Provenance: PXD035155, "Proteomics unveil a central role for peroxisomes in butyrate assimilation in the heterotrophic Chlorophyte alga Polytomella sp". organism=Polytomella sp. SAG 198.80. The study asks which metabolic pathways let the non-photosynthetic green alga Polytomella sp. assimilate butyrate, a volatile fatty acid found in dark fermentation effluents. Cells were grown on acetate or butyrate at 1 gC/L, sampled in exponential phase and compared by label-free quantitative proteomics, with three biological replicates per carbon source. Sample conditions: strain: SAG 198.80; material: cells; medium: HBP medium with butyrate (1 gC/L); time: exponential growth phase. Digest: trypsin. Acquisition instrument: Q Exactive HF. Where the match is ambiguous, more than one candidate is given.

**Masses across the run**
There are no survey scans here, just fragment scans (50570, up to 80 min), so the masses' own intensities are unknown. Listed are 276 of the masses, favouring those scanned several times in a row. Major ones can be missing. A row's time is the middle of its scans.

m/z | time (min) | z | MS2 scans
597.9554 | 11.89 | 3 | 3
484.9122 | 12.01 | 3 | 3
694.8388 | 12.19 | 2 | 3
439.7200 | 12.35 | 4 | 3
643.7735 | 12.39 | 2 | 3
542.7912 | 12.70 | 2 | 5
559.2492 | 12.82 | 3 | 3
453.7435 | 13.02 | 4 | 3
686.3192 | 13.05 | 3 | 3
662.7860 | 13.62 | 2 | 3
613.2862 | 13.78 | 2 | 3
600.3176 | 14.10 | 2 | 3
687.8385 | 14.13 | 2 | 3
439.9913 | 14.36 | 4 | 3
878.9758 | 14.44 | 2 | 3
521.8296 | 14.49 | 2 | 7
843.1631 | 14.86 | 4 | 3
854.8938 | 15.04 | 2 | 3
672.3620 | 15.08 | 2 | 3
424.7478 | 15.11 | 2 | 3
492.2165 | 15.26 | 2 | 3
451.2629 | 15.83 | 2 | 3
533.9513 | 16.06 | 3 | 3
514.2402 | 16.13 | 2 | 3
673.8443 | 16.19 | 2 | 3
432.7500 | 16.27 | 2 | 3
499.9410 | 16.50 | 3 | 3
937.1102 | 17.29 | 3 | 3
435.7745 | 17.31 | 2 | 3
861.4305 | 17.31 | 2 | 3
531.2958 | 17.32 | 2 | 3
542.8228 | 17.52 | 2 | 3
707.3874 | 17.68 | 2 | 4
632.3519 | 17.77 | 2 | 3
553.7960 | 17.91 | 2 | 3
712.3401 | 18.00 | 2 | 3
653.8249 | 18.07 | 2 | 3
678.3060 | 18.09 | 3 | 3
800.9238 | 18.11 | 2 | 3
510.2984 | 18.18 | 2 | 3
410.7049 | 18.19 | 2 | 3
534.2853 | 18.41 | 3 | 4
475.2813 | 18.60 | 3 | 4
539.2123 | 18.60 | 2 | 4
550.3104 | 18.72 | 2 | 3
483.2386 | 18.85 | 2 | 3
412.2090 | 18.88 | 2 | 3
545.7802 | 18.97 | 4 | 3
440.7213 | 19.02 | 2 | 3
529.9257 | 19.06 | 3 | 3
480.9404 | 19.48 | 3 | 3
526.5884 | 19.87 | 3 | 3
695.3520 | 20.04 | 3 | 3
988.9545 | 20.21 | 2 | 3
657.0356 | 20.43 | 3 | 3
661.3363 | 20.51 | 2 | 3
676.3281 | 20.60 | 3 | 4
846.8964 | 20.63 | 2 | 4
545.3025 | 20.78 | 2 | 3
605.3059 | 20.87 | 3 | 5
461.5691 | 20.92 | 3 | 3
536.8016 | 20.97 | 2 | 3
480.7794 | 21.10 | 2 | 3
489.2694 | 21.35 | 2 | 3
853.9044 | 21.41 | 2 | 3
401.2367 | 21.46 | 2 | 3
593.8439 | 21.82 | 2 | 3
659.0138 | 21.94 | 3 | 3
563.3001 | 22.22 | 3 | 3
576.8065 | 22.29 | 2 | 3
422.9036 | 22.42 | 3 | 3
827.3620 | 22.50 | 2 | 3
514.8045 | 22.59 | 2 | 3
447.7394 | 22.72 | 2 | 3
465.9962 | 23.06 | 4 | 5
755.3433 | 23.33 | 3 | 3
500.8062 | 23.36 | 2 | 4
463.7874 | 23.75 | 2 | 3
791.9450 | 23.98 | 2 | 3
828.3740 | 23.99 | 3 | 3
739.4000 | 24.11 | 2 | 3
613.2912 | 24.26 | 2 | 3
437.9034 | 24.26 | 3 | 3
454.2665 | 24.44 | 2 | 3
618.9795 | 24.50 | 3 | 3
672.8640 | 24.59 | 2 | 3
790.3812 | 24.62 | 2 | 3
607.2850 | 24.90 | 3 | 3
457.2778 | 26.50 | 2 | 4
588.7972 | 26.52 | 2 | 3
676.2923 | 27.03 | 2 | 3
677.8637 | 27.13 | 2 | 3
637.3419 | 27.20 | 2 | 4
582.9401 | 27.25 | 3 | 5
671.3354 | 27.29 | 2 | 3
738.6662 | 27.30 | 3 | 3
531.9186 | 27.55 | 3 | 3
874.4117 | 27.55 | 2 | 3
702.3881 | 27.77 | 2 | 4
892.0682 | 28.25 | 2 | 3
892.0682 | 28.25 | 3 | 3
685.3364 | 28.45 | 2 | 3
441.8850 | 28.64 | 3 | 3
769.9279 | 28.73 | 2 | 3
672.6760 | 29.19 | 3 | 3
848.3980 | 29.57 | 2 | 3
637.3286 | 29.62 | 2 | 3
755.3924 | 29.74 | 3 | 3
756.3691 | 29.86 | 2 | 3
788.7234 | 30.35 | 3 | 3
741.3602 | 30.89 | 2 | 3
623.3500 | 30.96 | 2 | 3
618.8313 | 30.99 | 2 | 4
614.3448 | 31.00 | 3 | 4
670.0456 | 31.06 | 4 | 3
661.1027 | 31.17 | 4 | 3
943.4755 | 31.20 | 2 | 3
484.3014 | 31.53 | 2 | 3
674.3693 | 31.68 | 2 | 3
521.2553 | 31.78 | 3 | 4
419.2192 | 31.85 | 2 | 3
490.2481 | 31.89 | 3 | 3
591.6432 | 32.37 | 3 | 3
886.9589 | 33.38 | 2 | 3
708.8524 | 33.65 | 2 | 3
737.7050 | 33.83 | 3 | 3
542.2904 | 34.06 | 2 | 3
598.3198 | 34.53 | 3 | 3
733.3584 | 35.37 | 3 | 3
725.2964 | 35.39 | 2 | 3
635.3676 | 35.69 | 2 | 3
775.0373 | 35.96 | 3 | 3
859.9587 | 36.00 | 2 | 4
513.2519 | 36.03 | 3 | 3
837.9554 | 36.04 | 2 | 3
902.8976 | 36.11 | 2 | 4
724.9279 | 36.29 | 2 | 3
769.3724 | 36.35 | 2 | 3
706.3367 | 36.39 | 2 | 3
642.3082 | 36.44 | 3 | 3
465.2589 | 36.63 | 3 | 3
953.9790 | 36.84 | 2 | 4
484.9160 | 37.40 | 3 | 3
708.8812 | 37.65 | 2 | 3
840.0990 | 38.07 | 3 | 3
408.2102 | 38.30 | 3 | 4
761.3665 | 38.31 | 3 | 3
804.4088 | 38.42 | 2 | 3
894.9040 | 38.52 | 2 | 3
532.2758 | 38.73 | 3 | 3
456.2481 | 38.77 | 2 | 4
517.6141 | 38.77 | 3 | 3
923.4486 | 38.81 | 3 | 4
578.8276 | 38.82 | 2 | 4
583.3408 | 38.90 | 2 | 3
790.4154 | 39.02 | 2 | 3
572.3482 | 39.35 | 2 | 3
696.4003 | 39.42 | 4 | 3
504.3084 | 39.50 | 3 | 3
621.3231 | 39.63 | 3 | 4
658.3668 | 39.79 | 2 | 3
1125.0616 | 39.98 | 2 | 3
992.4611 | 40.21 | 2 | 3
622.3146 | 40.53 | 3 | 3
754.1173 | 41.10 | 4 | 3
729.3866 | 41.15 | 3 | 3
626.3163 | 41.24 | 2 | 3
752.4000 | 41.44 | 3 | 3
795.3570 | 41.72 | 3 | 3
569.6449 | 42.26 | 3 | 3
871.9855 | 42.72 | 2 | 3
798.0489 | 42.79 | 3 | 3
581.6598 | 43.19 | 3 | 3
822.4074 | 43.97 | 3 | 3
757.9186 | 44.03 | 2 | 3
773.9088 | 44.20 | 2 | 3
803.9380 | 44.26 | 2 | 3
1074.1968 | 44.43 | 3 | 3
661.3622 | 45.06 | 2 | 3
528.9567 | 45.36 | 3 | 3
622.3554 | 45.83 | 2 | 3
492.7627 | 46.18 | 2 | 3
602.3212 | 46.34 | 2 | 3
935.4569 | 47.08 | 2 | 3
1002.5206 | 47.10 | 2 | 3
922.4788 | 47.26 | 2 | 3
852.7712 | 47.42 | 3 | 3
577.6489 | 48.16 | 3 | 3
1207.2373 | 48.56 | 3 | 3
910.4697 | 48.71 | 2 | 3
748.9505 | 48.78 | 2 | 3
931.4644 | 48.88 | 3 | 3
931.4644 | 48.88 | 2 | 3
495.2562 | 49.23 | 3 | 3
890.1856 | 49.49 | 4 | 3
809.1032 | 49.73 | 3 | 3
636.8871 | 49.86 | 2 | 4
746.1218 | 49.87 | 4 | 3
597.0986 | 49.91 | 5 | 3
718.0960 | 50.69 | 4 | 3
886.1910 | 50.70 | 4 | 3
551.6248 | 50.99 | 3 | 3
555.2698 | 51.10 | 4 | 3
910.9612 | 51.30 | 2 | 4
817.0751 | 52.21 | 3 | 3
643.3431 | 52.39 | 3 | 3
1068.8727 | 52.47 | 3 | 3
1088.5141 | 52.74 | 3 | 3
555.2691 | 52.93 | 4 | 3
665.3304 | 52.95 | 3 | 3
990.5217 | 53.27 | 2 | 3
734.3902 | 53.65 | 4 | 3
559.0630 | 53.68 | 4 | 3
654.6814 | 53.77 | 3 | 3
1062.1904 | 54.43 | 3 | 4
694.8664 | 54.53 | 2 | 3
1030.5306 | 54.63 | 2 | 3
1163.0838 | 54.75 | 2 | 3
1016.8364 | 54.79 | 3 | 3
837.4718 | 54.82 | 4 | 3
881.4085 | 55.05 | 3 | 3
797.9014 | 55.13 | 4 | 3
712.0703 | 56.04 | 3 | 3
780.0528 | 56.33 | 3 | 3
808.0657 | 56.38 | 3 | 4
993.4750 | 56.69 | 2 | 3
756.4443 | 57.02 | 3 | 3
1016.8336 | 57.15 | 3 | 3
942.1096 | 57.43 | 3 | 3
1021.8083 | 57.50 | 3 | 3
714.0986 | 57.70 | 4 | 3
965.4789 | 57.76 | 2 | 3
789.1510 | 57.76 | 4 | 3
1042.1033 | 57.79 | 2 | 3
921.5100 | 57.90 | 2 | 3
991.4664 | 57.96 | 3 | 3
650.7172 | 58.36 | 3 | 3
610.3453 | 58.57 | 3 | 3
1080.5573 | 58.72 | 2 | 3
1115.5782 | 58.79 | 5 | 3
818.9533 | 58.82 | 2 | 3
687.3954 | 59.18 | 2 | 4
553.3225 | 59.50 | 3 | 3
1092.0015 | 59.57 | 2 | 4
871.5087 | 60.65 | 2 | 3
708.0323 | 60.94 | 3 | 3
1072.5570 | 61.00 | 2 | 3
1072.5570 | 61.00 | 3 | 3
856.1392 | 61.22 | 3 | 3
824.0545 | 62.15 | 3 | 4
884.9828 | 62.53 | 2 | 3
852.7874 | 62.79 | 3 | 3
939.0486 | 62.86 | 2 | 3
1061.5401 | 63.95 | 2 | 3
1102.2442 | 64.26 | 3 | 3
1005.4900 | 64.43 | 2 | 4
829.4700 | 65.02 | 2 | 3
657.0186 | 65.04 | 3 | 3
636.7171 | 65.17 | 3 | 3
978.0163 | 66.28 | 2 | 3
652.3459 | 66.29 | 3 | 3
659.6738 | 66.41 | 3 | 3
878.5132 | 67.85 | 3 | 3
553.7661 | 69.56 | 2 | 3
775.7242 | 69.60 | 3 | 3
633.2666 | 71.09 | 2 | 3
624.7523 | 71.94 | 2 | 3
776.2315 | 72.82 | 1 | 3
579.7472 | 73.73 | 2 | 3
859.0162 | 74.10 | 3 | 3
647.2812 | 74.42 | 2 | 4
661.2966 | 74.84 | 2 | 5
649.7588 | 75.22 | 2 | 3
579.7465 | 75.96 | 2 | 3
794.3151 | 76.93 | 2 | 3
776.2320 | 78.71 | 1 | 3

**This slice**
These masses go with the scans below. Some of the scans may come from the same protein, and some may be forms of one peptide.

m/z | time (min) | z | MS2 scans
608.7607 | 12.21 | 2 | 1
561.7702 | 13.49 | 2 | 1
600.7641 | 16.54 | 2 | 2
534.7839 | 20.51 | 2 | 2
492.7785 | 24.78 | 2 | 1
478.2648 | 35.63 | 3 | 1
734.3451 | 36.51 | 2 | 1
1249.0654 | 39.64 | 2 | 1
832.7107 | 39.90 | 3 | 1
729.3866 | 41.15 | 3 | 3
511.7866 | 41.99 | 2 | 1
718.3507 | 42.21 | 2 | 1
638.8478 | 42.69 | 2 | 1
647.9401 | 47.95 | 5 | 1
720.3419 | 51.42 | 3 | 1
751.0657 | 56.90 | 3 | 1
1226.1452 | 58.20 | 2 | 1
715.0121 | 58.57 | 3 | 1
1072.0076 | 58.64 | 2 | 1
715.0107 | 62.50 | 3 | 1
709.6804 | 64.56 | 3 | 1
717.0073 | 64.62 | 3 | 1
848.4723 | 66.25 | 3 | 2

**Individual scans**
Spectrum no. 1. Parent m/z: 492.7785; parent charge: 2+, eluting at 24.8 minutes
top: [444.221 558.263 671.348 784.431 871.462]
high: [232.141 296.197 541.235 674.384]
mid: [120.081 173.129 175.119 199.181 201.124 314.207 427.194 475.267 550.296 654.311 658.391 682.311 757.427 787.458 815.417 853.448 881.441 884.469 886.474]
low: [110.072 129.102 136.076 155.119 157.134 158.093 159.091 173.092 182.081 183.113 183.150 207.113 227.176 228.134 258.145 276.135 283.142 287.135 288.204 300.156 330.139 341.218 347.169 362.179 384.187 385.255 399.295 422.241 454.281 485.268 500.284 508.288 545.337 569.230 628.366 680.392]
Proposed sequence: LSLLNPDGR
Confidence in the match: almost certain
Lower-ranked matches: nothing close
Protein: ATP citrate synthase (PPAR00522_LOCUS18302, A0A6U0YAY1, Polytomella parva)
Fragment annotation: y1-NH3 (158.093) | a2 (173.129) | y1 (175.119) | b2-H2O (183.113) | int. LL-CO (199.181) | b2 (201.124) | int. LL (227.176) | int. LN (228.134) | y2 (232.141) | b3-H2O (296.197) | b3 (314.207) | y3-NH3 (330.139) | int. LLN (341.218) | y3 (347.169) | y4-NH3 (427.194) | y4 (444.221) | y5-NH3 (541.235) | y5 (558.263) | y6 (671.348) | y7 (784.431) | y8-H2O (853.448) | y8 (871.462)

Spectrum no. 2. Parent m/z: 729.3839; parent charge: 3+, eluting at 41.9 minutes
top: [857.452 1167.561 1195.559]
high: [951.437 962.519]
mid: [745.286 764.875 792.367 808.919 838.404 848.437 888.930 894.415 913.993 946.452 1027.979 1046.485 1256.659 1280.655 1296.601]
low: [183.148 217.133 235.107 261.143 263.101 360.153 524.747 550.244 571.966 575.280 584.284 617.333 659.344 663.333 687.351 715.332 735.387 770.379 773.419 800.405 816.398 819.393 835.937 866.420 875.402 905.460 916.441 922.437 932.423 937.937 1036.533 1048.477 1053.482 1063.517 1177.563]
Proposed sequence: DFPLPFGRPLTAQESQVQR
Confidence in the match: highly likely
Lower-ranked matches: nothing close
Protein: ATP citrate synthase (PPAR00522_LOCUS18302, A0A6U0YAY1, Polytomella parva)
Fragment annotation: a2 (235.107) | b2 (263.101) | b3 (360.153) | y5 (617.333) | y13++ (735.387) | y14-NH3++ (800.405) | y14++ (808.919) | y15++ (857.452) | y16++ (913.993) | y17++ (962.519) | y11 (1256.659)

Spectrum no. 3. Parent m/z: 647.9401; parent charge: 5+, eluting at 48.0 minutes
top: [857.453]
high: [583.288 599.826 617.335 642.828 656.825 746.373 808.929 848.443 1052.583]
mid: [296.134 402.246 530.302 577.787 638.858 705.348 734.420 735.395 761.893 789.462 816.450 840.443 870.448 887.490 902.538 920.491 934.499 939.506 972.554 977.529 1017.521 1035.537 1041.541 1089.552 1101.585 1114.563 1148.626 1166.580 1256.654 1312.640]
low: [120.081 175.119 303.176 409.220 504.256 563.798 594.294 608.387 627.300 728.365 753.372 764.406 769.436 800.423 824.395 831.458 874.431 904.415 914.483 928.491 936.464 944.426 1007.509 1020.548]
Compared with scan 2, the neutral mass is about 1049.53 Da heavier. The peaks in common include that scan's y5, y11, y13++, y14++ and y15++. Moved by the same mass: scan 2's b2 to 1312.640 (b11 here).
Proposed sequence: SAHLWEGLRDFPLPFGRPLTAQESQVQR
Confidence in the match: almost certain
Lower-ranked matches: nothing close
Protein: ATP citrate synthase (PPAR00522_LOCUS18302, A0A6U0YAY1, Polytomella parva)
Fragment annotation: imm(F) (120.081) | y1 (175.119) | b3 (296.134) | y2 (303.176) | y3 (402.246) | b4 (409.220) | y4 (530.302) | b10++ (583.288) | y5 (617.335) | b11++ (656.825) | b12++ (705.348) | y6-H2O (728.365) | y13++ (735.395) | y6 (746.373) | b13-NH3++ (753.372) | b13++ (761.893) | b20+++ (764.406) | y14-NH3++ (800.423) | y14++ (808.929) | y15-H2O++ (848.443) | y15++ (857.453) | y7 (874.431) | y11 (1256.654) | b11 (1312.640)

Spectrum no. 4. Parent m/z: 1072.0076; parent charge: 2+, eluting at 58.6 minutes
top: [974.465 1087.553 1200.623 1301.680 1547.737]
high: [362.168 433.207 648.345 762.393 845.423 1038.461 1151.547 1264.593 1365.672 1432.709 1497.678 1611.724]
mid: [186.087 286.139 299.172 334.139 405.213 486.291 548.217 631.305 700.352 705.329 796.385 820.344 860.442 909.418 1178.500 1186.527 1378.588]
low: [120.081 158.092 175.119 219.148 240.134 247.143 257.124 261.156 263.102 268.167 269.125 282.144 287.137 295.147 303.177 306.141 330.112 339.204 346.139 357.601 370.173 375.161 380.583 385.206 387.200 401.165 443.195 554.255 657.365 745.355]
Proposed sequence: VFDAVDMTLLEM[Oxidation]NPFTQR
Confidence in the match: almost certain
Lower-ranked matches: nothing close
Protein: ATP citrate synthase (PPAR00522_LOCUS18302, A0A6U0YAY1, Polytomella parva)
Fragment annotation: imm(F) (120.081) | y1-NH3 (158.092) | y1 (175.119) | a2 (219.148) | b2 (247.143) | int. FD (263.102) | int. DAV (286.139) | y2 (303.177) | int. FDA (334.139) | int. VDM (346.139) | b3 (362.168) | y3-NH3 (387.200) | int. DAVD (401.165) | a4 (405.213) | b4 (433.207) | y5 (648.345) | y6-NH3 (745.355) | y6 (762.393) | y7-CH4SO (845.423) | y7 (909.418) | b9-H2O (974.465) | y8 (1038.461) | b10-H2O (1087.553) | y9 (1151.547) | y11-CH4SO (1301.680) | y11 (1365.672) | y13-CH4SO (1547.737) | y13 (1611.724)

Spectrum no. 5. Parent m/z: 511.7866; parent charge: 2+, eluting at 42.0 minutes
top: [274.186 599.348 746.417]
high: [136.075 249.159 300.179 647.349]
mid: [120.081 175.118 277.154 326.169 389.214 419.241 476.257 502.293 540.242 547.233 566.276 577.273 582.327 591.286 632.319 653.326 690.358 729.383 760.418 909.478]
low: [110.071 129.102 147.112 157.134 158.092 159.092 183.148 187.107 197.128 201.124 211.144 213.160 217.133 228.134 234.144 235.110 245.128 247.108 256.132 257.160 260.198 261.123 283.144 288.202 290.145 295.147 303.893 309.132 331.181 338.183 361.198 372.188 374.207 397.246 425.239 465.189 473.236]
Proposed sequence: LYFPLDVR
Confidence in the match: almost certain
Lower-ranked matches: nothing close
Protein: ATP citrate synthase (PPAR00522_LOCUS18302, A0A6U0YAY1, Polytomella parva)
Fragment annotation: imm(F) (120.081) | imm(Y) (136.075) | y1-NH3 (158.092) | y1 (175.118) | int. PL-CO (183.148) | int. PL (211.144) | int. FP-CO (217.133) | int. FP (245.128) | a2 (249.159) | y2-NH3 (257.160) | y2 (274.186) | b2 (277.154) | y5++ (300.179) | int. PLD (326.169) | y3-NH3 (372.188) | y3 (389.214) | int. PLDV (425.239) | int. FPLD (473.236) | y4 (502.293) | y5-NH3 (582.327) | y5 (599.348) | y6 (746.417) | y7 (909.478)

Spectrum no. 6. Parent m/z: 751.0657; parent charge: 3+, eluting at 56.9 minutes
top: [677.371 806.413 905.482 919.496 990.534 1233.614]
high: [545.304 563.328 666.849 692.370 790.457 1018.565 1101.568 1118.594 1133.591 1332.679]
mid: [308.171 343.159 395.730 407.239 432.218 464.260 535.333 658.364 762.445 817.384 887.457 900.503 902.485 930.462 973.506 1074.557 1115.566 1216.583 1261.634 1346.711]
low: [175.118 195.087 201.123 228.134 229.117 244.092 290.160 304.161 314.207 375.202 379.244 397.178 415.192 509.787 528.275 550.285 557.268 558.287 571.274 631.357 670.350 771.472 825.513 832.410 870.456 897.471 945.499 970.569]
Proposed sequence: HGLVGVNLDLDQALNFIQER
Confidence in the match: almost certain
Lower-ranked matches: nothing close
Protein: ATP citrate synthase (PPAR00522_LOCUS18302, A0A6U0YAY1, Polytomella parva)
Fragment annotation: y1 (175.118) | b2 (195.087) | int. LD-CO (201.123) | int. NL (228.134) | int. LD (229.117) | int. DQ (244.092) | b3-H2O (290.160) | y2 (304.161) | b3 (308.171) | int. NLD (343.159) | int. LNF (375.202) | a4 (379.244) | b8++ (395.730) | b4 (407.239) | y3-NH3 (415.192) | y3 (432.218) | b5 (464.260) | b10++ (509.787) | y4-NH3 (528.275) | a6 (535.333) | y4 (545.304) | b6 (563.328) | b13++ (666.849) | b7 (677.371) | y5 (692.370) | b8 (790.457) | y6 (806.413) | b9 (905.482) | y7 (919.496) | y8-NH3 (973.506) | y8 (990.534) | b10 (1018.565) | y9-NH3 (1101.568) | y9 (1118.594) | b11 (1133.591) | y10-NH3 (1216.583) | y10 (1233.614) | b13 (1332.679) | y11 (1346.711)

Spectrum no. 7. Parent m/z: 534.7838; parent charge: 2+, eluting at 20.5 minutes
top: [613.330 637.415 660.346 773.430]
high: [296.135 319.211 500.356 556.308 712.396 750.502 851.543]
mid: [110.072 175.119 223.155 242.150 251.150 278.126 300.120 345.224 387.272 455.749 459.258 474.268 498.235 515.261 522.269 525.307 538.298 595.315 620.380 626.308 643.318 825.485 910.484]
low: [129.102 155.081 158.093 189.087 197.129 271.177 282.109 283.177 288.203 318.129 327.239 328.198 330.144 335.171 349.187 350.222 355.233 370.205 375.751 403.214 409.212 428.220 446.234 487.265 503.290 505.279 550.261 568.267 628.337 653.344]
Proposed sequence: SAHLWEGLR
Confidence in the match: almost certain
Lower-ranked matches: nothing close
Protein: ATP citrate synthase (PPAR00522_LOCUS18302, A0A6U0YAY1, Polytomella parva)
Fragment annotation: imm(H) (110.072) | y1-NH3 (158.093) | y1 (175.119) | y2-NH3 (271.177) | b3-H2O (278.126) | y2 (288.203) | b3 (296.135) | y3-NH3 (328.198) | y3 (345.224) | y7++ (455.749) | y4 (474.268) | y5-NH3 (643.318) | y5 (660.346) | y6 (773.430) | y7 (910.484)

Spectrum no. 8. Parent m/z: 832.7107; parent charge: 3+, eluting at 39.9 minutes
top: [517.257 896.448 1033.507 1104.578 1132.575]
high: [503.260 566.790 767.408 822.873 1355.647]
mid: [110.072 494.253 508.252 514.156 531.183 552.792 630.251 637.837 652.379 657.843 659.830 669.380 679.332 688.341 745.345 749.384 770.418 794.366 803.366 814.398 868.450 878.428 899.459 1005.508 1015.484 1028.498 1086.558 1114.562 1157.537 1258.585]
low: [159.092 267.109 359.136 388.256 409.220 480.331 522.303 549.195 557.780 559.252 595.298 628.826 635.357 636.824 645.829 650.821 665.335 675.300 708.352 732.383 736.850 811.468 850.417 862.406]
Proposed sequence: ELGNYGEYSGAPTEEETFLYAR
Confidence in the match: highly likely
Lower-ranked matches: nothing close
Protein: ATP citrate synthase (PPAR00522_LOCUS18302, A0A6U0YAY1, Polytomella parva)
Fragment annotation: y3 (409.220) | y4 (522.303) | b5-H2O (559.252) | y5 (669.380) | y6 (770.418) | y7 (899.459) | y8 (1028.498) | y9 (1157.537) | y10 (1258.585) | y11 (1355.647)

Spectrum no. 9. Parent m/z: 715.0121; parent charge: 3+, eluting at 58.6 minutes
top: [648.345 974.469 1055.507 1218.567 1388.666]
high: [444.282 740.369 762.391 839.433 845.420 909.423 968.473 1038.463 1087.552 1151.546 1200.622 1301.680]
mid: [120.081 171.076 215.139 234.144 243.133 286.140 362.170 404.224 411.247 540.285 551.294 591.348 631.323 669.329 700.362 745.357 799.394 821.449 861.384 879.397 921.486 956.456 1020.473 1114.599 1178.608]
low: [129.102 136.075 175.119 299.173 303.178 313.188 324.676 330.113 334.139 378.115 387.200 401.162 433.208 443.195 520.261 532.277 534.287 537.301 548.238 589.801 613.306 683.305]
Same neutral mass as scan 4, at another charge and at about the same time. Recurring here: that scan's b4, y1, y2, y5, y6, y7, y8 and y9.
Proposed sequence: VFDAVDMTLLEM[Oxidation]NPFTQR
Confidence in the match: almost certain
Lower-ranked matches: nothing close
Protein: ATP citrate synthase (PPAR00522_LOCUS18302, A0A6U0YAY1, Polytomella parva)
Fragment annotation: imm(F) (120.081) | y1 (175.119) | int. TL (215.139) | int. LE (243.133) | int. DAV (286.140) | y2 (303.178) | y5++ (324.676) | int. FDA (334.139) | b3 (362.170) | y3-NH3 (387.200) | y3 (404.224) | b4 (433.208) | b5 (532.277) | y4 (551.294) | y5-NH3 (631.323) | y5 (648.345) | y6-NH3 (745.357) | y6 (762.391) | y7-CH4SO (845.420) | b8-H2O (861.384) | b8 (879.397) | y7 (909.423) | b9-H2O (974.469) | y8 (1038.463) | b10-H2O (1087.552) | y9 (1151.546) | y11-CH4SO (1301.680)
Looks chimeric with: DMMDMLEFAGLHGVKPM[Oxidation]IETFPLSK, 4+, precursor 714.10. Ions: y2 (234.144) | b3 (378.115) | y4 (444.282) | y5 (591.348) | y10 (1178.608)

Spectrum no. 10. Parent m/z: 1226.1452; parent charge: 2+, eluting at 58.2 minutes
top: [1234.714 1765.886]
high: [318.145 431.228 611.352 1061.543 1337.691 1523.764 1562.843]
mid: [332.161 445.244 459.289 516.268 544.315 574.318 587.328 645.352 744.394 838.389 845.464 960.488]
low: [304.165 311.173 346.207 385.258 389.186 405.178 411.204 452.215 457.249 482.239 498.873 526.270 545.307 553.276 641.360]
Proposed sequence: VW[Dioxidation]LLAAGGGASVIYTDTVADLGAAK
Confidence in the match: highly likely
Lower-ranked matches: nothing close
Protein: ATP citrate synthase (PPAR00522_LOCUS18302, A0A6U0YAY1, Polytomella parva)
Fragment annotation: int. W[Dioxidation]L-CO (304.165) | b2 (318.145) | int. W[Dioxidation]L (332.161) | y4 (346.207) | b3 (431.228) | int. W[Dioxidation]LL (445.244) | y5 (459.289) | b4 (544.315) | y6 (574.318) | y7 (645.352) | y9 (845.464) | y10 (960.488) | y11 (1061.543) | y13 (1337.691) | y19 (1765.886)

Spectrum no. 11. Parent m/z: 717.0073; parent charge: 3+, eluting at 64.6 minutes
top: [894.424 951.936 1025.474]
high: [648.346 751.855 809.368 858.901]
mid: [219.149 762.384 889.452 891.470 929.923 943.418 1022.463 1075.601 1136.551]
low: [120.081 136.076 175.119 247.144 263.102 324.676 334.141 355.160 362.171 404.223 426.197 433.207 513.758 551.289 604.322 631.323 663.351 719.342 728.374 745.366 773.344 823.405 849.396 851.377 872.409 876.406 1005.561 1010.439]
Compared with scan 9, the neutral mass is about 5.99 Da heavier. Recurring here: scan 9's b3, b4, y1, y3, y4, y5, y5++ and y6.
Proposed sequence: VFDAVDMTLLEMNPFTQR + a sodium ion in place of a proton (+21.982 Da) (site open)
Confidence in the match: highly likely
Lower-ranked matches: nothing close
Protein: ATP citrate synthase (PPAR00522_LOCUS18302, A0A6U0YAY1, Polytomella parva)
Fragment annotation: imm(F) (120.081) | y1 (175.119) | a2 (219.149) | b2 (247.144) | int. FD (263.102) | y5++ (324.676) | int. FDA (334.141) | b3 (362.171) | y3 (404.223) | b4 (433.207) | y4 (551.289) | y5-NH3 (631.323) | y5 (648.346) | y6-NH3 (745.366) | y12++ (751.855) | y6 (762.384) | y13++ (809.368) | y14++ (858.901) | y7-NH3 (876.406) | y15++ (894.424) | y16-NH3++ (943.418) | y16++ (951.936) | y17++ (1025.474)

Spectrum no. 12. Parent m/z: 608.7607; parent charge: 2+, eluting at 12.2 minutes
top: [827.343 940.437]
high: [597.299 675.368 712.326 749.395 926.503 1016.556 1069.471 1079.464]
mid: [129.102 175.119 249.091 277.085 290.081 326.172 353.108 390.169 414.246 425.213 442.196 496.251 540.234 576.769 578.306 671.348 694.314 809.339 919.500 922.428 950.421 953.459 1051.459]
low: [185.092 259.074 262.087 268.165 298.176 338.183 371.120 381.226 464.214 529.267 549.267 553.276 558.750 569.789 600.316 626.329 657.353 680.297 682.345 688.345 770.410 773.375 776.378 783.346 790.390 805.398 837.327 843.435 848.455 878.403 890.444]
Proposed sequence: M[Oxidation]ELDDTASYR
Confidence in the match: almost certain
Lower-ranked matches: nothing close
Protein: ATP citrate synthase (PPAR00522_LOCUS18302, A0A6U0YAY1, Polytomella parva)
Fragment annotation: y1 (175.119) | a2 (249.091) | b2-H2O (259.074) | b2 (277.085) | b3-CH4SO (326.172) | y2 (338.183) | b3 (390.169) | y3 (425.213) | y4 (496.251) | y5 (597.299) | y6-H2O (694.314) | y6 (712.326) | y7-H2O (809.339) | y8-H2O (922.428) | y8 (940.437) | y9-H2O (1051.459) | y9 (1069.471)

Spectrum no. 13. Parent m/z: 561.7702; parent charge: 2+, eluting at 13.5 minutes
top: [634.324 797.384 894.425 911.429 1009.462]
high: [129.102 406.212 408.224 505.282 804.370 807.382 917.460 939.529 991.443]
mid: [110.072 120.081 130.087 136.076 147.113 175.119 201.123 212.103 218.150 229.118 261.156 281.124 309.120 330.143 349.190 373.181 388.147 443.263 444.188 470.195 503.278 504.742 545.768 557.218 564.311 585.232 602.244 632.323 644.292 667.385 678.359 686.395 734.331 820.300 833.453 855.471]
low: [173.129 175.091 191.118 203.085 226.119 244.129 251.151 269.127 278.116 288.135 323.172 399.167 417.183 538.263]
Proposed sequence: GGPNYEVGMAK
Confidence in the match: highly likely
Lower-ranked matches: nothing close
Protein: ATP citrate synthase (PPAR00522_LOCUS18302, A0A6U0YAY1, Polytomella parva)
Fragment annotation: y1-H2O (129.102) | y1-NH3 (130.087) | imm(Y) (136.076) | y1 (147.113) | y2-NH3 (201.123) | b3 (212.103) | y2 (218.150) | int. EV (229.118) | int. NY (278.116) | int. VGM (288.135) | b4-NH3 (309.120) | y3 (349.190) | y4 (406.212) | int. EVGM (417.183) | y9++ (504.742) | y5 (505.282) | y6 (634.324) | y7 (797.384) | y8 (911.429)
Looks chimeric with: MAIGDEGAVEK, 2+, precursor 560.27. Ions: b2 (203.085) | y5 (503.278) | y6 (632.323) | y8 (804.370) | y9 (917.460)

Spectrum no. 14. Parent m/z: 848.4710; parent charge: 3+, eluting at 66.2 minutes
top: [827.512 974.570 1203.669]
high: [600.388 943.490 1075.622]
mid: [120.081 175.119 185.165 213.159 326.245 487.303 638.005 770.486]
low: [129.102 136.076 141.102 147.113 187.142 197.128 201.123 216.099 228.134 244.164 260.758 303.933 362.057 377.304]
Proposed sequence: VLIVGGGIANMTDVGATFGGIIQALR
Confidence in the match: highly likely
Lower-ranked matches: nothing close
Protein: ATP citrate synthase (PPAR00522_LOCUS18302, A0A6U0YAY1, Polytomella parva)
Fragment annotation: imm(F) (120.081) | y1 (175.119) | a2 (185.165) | b2 (213.159) | int. GGI (228.134) | b3 (326.245) | y4 (487.303) | y5 (600.388) | y7 (770.486) | y8 (827.512) | y9 (974.570) | y10 (1075.622) | y12 (1203.669)

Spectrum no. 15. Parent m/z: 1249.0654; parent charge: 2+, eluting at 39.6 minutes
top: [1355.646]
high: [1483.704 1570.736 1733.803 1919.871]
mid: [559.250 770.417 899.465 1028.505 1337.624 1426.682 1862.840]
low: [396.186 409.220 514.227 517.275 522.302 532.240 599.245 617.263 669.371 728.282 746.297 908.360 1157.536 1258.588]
Proposed sequence: ELGNYGEYSGAPTEEETFLYAR selected as M+1
Confidence in the match: almost certain
Lower-ranked matches: nothing close
Protein: ATP citrate synthase (PPAR00522_LOCUS18302, A0A6U0YAY1, Polytomella parva)
Fragment annotation: b4-H2O (396.186) | y3 (409.220) | y4 (522.302) | b5-H2O (559.250) | b6-NH3 (617.263) | y5 (669.371) | b7-NH3 (746.297) | y6 (770.417) | y7 (899.465) | y8 (1028.505) | y9 (1157.536) | y10 (1258.588) | y11-H2O (1337.624) | y11 (1355.646) | y12 (1426.682) | y13 (1483.704) | y14 (1570.736) | y15 (1733.803) | y16 (1862.840) | y17 (1919.871)

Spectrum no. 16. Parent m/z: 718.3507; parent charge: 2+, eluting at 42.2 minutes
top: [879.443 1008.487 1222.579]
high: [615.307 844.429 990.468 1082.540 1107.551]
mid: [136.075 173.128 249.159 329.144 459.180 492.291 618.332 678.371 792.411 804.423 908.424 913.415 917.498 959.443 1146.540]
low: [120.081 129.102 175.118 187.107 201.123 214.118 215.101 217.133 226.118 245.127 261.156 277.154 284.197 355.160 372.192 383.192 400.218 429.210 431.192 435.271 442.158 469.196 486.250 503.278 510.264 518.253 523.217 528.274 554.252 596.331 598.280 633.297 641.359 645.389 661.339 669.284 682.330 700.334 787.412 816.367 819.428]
Proposed sequence: GGVDVESNWGFLR
Confidence in the match: almost certain
Lower-ranked matches: nothing close
Protein: ATP citrate synthase (PPAR00522_LOCUS18302, A0A6U0YAY1, Polytomella parva)
Fragment annotation: imm(F) (120.081) | y1 (175.118) | int. VD-CO (187.107) | b3 (214.118) | int. VD (215.101) | b4 (329.144) | y3 (435.271) | y4 (492.291) | y5 (678.371) | y6 (792.411) | y7 (879.443) | y8-H2O (990.468) | y8 (1008.487) | y9 (1107.551) | y10 (1222.579)

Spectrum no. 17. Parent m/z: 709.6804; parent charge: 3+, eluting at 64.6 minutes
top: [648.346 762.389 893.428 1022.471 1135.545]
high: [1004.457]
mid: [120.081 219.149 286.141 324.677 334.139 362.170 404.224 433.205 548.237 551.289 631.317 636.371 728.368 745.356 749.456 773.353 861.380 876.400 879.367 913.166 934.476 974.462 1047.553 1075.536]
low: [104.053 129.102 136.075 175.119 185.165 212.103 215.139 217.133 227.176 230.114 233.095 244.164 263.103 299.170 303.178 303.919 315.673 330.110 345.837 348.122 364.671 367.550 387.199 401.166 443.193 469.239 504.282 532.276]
Against scan 4, this peptide measures about 15.98 Da lighter. The peaks in common include scan 4's b3, b4, y1, y2, y5 and y6. Shifted by that mass: that scan's y7 to 893.428, y8 to 1022.471, y9 to 1135.545.
Proposed sequence: VFDAVDMTLLEMNPFTQR
Confidence in the match: almost certain
Lower-ranked matches: nothing close
Protein: ATP citrate synthase (PPAR00522_LOCUS18302, A0A6U0YAY1, Polytomella parva)
Fragment annotation: imm(M) (104.053) | imm(F) (120.081) | y1 (175.119) | int. NP (212.103) | int. TL (215.139) | a2 (219.149) | int. LL (227.176) | int. TQ (230.114) | int. MT (233.095) | int. FD (263.103) | int. DAV (286.141) | y2 (303.178) | y5-H2O++ (315.673) | y5++ (324.677) | int. DMT-H2O (330.110) | int. FDA (334.139) | int. DMT (348.122) | b3 (362.170) | y3-NH3 (387.199) | int. DAVD (401.166) | y3 (404.224) | b4 (433.205) | a5 (504.282) | b5 (532.276) | y4 (551.289) | y5-NH3 (631.317) | y5 (648.346) | y6-NH3 (745.356) | y6 (762.389) | b8-H2O (861.380) | y7-NH3 (876.400) | y7 (893.428) | b9-H2O (974.462) | y8-H2O (1004.457) | y8 (1022.471) | y9 (1135.545)

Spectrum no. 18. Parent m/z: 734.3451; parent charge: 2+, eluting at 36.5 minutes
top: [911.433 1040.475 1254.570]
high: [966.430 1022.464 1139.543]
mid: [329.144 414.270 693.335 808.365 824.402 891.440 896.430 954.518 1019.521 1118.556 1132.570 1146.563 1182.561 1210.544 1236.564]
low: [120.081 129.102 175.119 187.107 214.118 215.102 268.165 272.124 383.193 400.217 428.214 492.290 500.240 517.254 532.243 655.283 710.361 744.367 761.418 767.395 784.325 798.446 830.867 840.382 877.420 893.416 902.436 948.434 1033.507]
Against scan 16, this peptide measures about 31.99 Da heavier. Shared peaks include that scan's b3, b4, y1 and y4. Shifted by that mass: that scan's y5 to 710.361, y6 to 824.402, y7 to 911.433, y8 to 1040.475, y9 to 1139.543.
Proposed sequence: GGVDVESNW[Dioxidation]GFLR
Confidence in the match: highly likely
Lower-ranked matches: nothing close
Protein: ATP citrate synthase (PPAR00522_LOCUS18302, A0A6U0YAY1, Polytomella parva)
Fragment annotation: imm(F) (120.081) | y1 (175.119) | int. VD-CO (187.107) | b3 (214.118) | int. VD (215.102) | int. GVD (272.124) | b4 (329.144) | a5 (400.217) | b5 (428.214) | y4 (492.290) | y5-NH3 (693.335) | y5 (710.361) | y6 (824.402) | y7-H2O (893.416) | y7 (911.433) | y8-H2O (1022.464) | y8 (1040.475) | y9 (1139.543) | y10-H2O (1236.564) | y10 (1254.570)

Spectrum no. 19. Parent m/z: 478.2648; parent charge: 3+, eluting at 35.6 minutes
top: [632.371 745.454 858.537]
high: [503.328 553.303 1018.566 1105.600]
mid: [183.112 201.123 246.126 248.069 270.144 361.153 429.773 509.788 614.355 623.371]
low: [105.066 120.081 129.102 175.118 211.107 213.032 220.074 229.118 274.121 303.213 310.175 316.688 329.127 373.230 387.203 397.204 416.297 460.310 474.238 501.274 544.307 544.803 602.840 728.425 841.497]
Proposed sequence: EVVSC[Carbamidomethyl]LLESIKR
Confidence in the match: almost certain
Lower-ranked matches: nothing close
Protein: ATP citrate synthase (PPAR00522_LOCUS18302, A0A6U0YAY1, Polytomella parva)
Fragment annotation: y1 (175.118) | a2 (201.123) | b2-H2O (211.107) | int. SC[Carbamidomethyl]-CO (220.074) | b2 (229.118) | int. C[Carbamidomethyl]L-CO (246.126) | int. SC[Carbamidomethyl] (248.069) | int. C[Carbamidomethyl]L (274.121) | y2 (303.213) | b3-H2O (310.175) | y5++ (316.688) | int. SC[Carbamidomethyl]L (361.153) | y6++ (373.230) | int. C[Carbamidomethyl]LL (387.203) | b4-H2O (397.204) | y3 (416.297) | y7++ (429.773) | int. SC[Carbamidomethyl]LL (474.238) | y8-NH3++ (501.274) | y4 (503.328) | y8++ (509.788) | y9++ (553.303) | y10++ (602.840) | y5-H2O (614.355) | y5 (632.371) | y6-NH3 (728.425) | y6 (745.454) | y7 (858.537) | y8 (1018.566) | y9 (1105.600)

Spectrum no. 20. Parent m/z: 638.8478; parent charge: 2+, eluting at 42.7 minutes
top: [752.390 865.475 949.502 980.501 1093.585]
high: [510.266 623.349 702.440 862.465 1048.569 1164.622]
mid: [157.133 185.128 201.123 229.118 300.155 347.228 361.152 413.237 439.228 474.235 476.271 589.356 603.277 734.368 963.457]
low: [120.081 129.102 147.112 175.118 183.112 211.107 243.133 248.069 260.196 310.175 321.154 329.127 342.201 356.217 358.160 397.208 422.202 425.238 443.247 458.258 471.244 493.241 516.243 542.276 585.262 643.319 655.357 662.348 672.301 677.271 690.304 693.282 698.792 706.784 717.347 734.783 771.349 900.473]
Compared with scan 19, this peptide measures about 156.09 Da lighter. The peaks in common include scan 19's b2. Shifted by that mass: scan 19's y4 to 347.228 (y3 here), y5 to 476.271 (y4 here), y6 to 589.356 (y5 here), y7 to 702.440 (y6 here), y8 to 862.465 (y7 here).
Proposed sequence: EVVSC[Carbamidomethyl]LLESIK
Confidence in the match: almost certain
Lower-ranked matches: nothing close
Protein: ATP citrate synthase (PPAR00522_LOCUS18302, A0A6U0YAY1, Polytomella parva)
Fragment annotation: y1-H2O (129.102) | y1 (147.112) | a2 (201.123) | b2-H2O (211.107) | b2 (229.118) | y2 (260.196) | b3-H2O (310.175) | y3 (347.228) | int. LLE (356.217) | int. SC[Carbamidomethyl]L (361.152) | b4-H2O (397.208) | int. LLES (443.247) | y4-H2O (458.258) | int. SC[Carbamidomethyl]LL (474.235) | y4 (476.271) | y5 (589.356) | y6 (702.440) | y7 (862.465) | y8 (949.502) | y9 (1048.569)
Looks chimeric with: LALDLEIATYR, 2+, precursor 639.36. Ions: y1 (175.118) | b2 (185.128) | b4 (413.237) | y3 (439.228) | y4 (510.266) | y5 (623.349) | y6 (752.390) | y7 (865.475) | y8 (980.501) | y9 (1093.585) | y10 (1164.622)

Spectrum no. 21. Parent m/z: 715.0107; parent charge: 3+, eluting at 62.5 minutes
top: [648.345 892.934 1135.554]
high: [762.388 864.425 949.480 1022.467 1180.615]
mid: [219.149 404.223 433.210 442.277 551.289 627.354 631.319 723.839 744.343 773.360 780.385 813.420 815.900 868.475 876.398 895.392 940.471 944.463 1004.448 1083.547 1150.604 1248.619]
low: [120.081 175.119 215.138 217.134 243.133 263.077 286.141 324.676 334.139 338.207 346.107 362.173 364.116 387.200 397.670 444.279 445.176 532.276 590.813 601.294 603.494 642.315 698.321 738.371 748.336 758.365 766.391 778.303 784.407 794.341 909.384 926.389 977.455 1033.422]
Same precursor as scan 9, but 4 min later. A modification may sit on another residue here, which would move the fragments between the two sites. Recurring here: that scan's b4, b5, y1, y3, y4, y5, y5++ and y6.
Proposed sequence: VFDAVDM[Oxidation]TLLEMNPFTQR
Confidence in the match: almost certain
Lower-ranked matches: nothing close
Protein: ATP citrate synthase (PPAR00522_LOCUS18302, A0A6U0YAY1, Polytomella parva)
Fragment annotation: imm(F) (120.081) | y1 (175.119) | int. TL (215.138) | a2 (219.149) | int. LE (243.133) | int. DAV (286.141) | y5++ (324.676) | int. FDA (334.139) | int. DM[Oxidation]T-H2O (346.107) | b3 (362.173) | int. DM[Oxidation]T (364.116) | y3-NH3 (387.200) | y3 (404.223) | b4 (433.210) | b5 (532.276) | y4 (551.289) | y5-NH3 (631.319) | y5 (648.345) | y6 (762.388) | b7 (794.341) | y7-NH3 (876.398) | b8 (895.392) | y8-H2O (1004.448) | y8 (1022.467) | y9 (1135.554) | y10 (1248.619)

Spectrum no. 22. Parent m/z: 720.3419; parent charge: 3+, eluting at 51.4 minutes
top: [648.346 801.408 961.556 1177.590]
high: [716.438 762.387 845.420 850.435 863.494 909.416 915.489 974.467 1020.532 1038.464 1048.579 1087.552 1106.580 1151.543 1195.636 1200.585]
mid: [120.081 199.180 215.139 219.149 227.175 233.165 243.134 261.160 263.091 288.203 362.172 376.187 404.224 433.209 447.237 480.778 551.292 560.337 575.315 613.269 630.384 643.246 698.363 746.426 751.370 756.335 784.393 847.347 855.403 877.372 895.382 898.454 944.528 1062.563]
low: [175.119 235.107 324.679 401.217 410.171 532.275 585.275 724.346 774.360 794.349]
Compared with scan 9, this peptide measures about 15.99 Da heavier. The peaks in common include that scan's y3, y4, y5, y5++, y6, y7, y8 and y9. Shifted by that mass: that scan's b8 to 895.382.
Proposed sequence: VFDAVDM[Oxidation]TLLEM[Oxidation]NPFTQR
Confidence in the match: almost certain
Lower-ranked matches: nothing close
Protein: ATP citrate synthase (PPAR00522_LOCUS18302, A0A6U0YAY1, Polytomella parva)
Fragment annotation: imm(F) (120.081) | y1 (175.119) | a2 (219.149) | y5++ (324.679) | b3 (362.172) | y3 (404.224) | b4 (433.209) | b5 (532.275) | y4 (551.292) | y5 (648.346) | y6 (762.387) | b7 (794.349) | y7-CH4SO (845.420) | y14-NH3++ (855.403) | b8-H2O (877.372) | b8 (895.382) | y7 (909.416) | y8-CH4SO (974.467) | y8 (1038.464) | y9-CH4SO (1087.552) | y9 (1151.543)

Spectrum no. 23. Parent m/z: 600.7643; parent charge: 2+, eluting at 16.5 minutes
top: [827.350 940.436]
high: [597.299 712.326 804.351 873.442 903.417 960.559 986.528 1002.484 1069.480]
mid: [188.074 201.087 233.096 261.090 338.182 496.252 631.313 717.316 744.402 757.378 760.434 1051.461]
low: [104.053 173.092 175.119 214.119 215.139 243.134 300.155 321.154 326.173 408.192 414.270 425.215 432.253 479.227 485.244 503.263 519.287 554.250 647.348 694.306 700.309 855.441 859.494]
Relative to scan 12, the neutral mass is about 15.99 Da lighter. The peaks in common include that scan's y1, y2, y3, y4, y5, y6, y8 and y9. Moved by the same mass: that scan's b2 to 261.090.
Proposed sequence: MELDDTASYR
Confidence in the match: almost certain
Lower-ranked matches: nothing close
Protein: ATP citrate synthase (PPAR00522_LOCUS18302, A0A6U0YAY1, Polytomella parva)
Fragment annotation: imm(M) (104.053) | int. TA (173.092) | y1 (175.119) | int. EL-CO (215.139) | a2 (233.096) | int. EL (243.134) | b2 (261.090) | y2-NH3 (321.154) | y2 (338.182) | y3-NH3 (408.192) | y3 (425.215) | y4-NH3 (479.227) | y4 (496.252) | y5 (597.299) | y6 (712.326) | y7 (827.350) | y8 (940.436) | y9-H2O (1051.461) | y9 (1069.480)

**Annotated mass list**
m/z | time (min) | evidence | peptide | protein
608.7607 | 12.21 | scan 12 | M[Oxidation]ELDDTASYR | ATP citrate synthase (A0A6U0YAY1)
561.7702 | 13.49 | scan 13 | GGPNYEVGMAK | ATP citrate synthase (A0A6U0YAY1)
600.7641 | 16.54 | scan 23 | MELDDTASYR | ATP citrate synthase (A0A6U0YAY1)
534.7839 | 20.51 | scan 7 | SAHLWEGLR | ATP citrate synthase (A0A6U0YAY1)
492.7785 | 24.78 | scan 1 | LSLLNPDGR | ATP citrate synthase (A0A6U0YAY1)
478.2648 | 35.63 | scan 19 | EVVSC[Carbamidomethyl]LLESIKR | ATP citrate synthase (A0A6U0YAY1)
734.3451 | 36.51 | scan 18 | GGVDVESNW[Dioxidation]GFLR | ATP citrate synthase (A0A6U0YAY1)
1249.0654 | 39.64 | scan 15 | ELGNYGEYSGAPTEEETFLYAR selected as M+1 | ATP citrate synthase (A0A6U0YAY1)
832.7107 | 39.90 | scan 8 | ELGNYGEYSGAPTEEETFLYAR | ATP citrate synthase (A0A6U0YAY1)
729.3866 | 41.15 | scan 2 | DFPLPFGRPLTAQESQVQR | ATP citrate synthase (A0A6U0YAY1)
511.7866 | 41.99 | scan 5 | LYFPLDVR | ATP citrate synthase (A0A6U0YAY1)
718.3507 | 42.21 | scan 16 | GGVDVESNWGFLR | ATP citrate synthase (A0A6U0YAY1)
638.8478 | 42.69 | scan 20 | EVVSC[Carbamidomethyl]LLESIK | ATP citrate synthase (A0A6U0YAY1)
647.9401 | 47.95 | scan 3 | SAHLWEGLRDFPLPFGRPLTAQESQVQR | ATP citrate synthase (A0A6U0YAY1)
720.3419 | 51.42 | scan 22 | VFDAVDM[Oxidation]TLLEM[Oxidation]NPFTQR | ATP citrate synthase (A0A6U0YAY1)
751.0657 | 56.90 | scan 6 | HGLVGVNLDLDQALNFIQER | ATP citrate synthase (A0A6U0YAY1)
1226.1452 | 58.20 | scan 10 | VW[Dioxidation]LLAAGGGASVIYTDTVADLGAAK | ATP citrate synthase (A0A6U0YAY1)
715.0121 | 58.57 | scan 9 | VFDAVDMTLLEM[Oxidation]NPFTQR | ATP citrate synthase (A0A6U0YAY1)
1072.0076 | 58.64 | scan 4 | VFDAVDMTLLEM[Oxidation]NPFTQR | ATP citrate synthase (A0A6U0YAY1)
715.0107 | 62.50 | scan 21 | VFDAVDM[Oxidation]TLLEMNPFTQR | ATP citrate synthase (A0A6U0YAY1)
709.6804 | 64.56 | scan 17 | VFDAVDMTLLEMNPFTQR | ATP citrate synthase (A0A6U0YAY1)
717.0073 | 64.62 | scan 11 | VFDAVDMTLLEMNPFTQR, carrying a sodium ion in place of a proton (+21.982 Da) at an undetermined site | ATP citrate synthase (A0A6U0YAY1)
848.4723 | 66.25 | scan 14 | VLIVGGGIANMTDVGATFGGIIQALR | ATP citrate synthase (A0A6U0YAY1)

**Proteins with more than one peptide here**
- Scans 1, 2, 3, 4, 5, 6, 7, 8, 9, 10, 11, 12, 13, 14, 15, 16, 17, 18, 19, 20, 21, 22 and 23: 15 peptides of ATP citrate synthase (PPAR00522_LOCUS18302, A0A6U0YAY1, Polytomella parva). These scans cover residues 69-88, 136-148, 198-215, 223-268, 279-346, 354-379 and 397-407 of its 443 residues.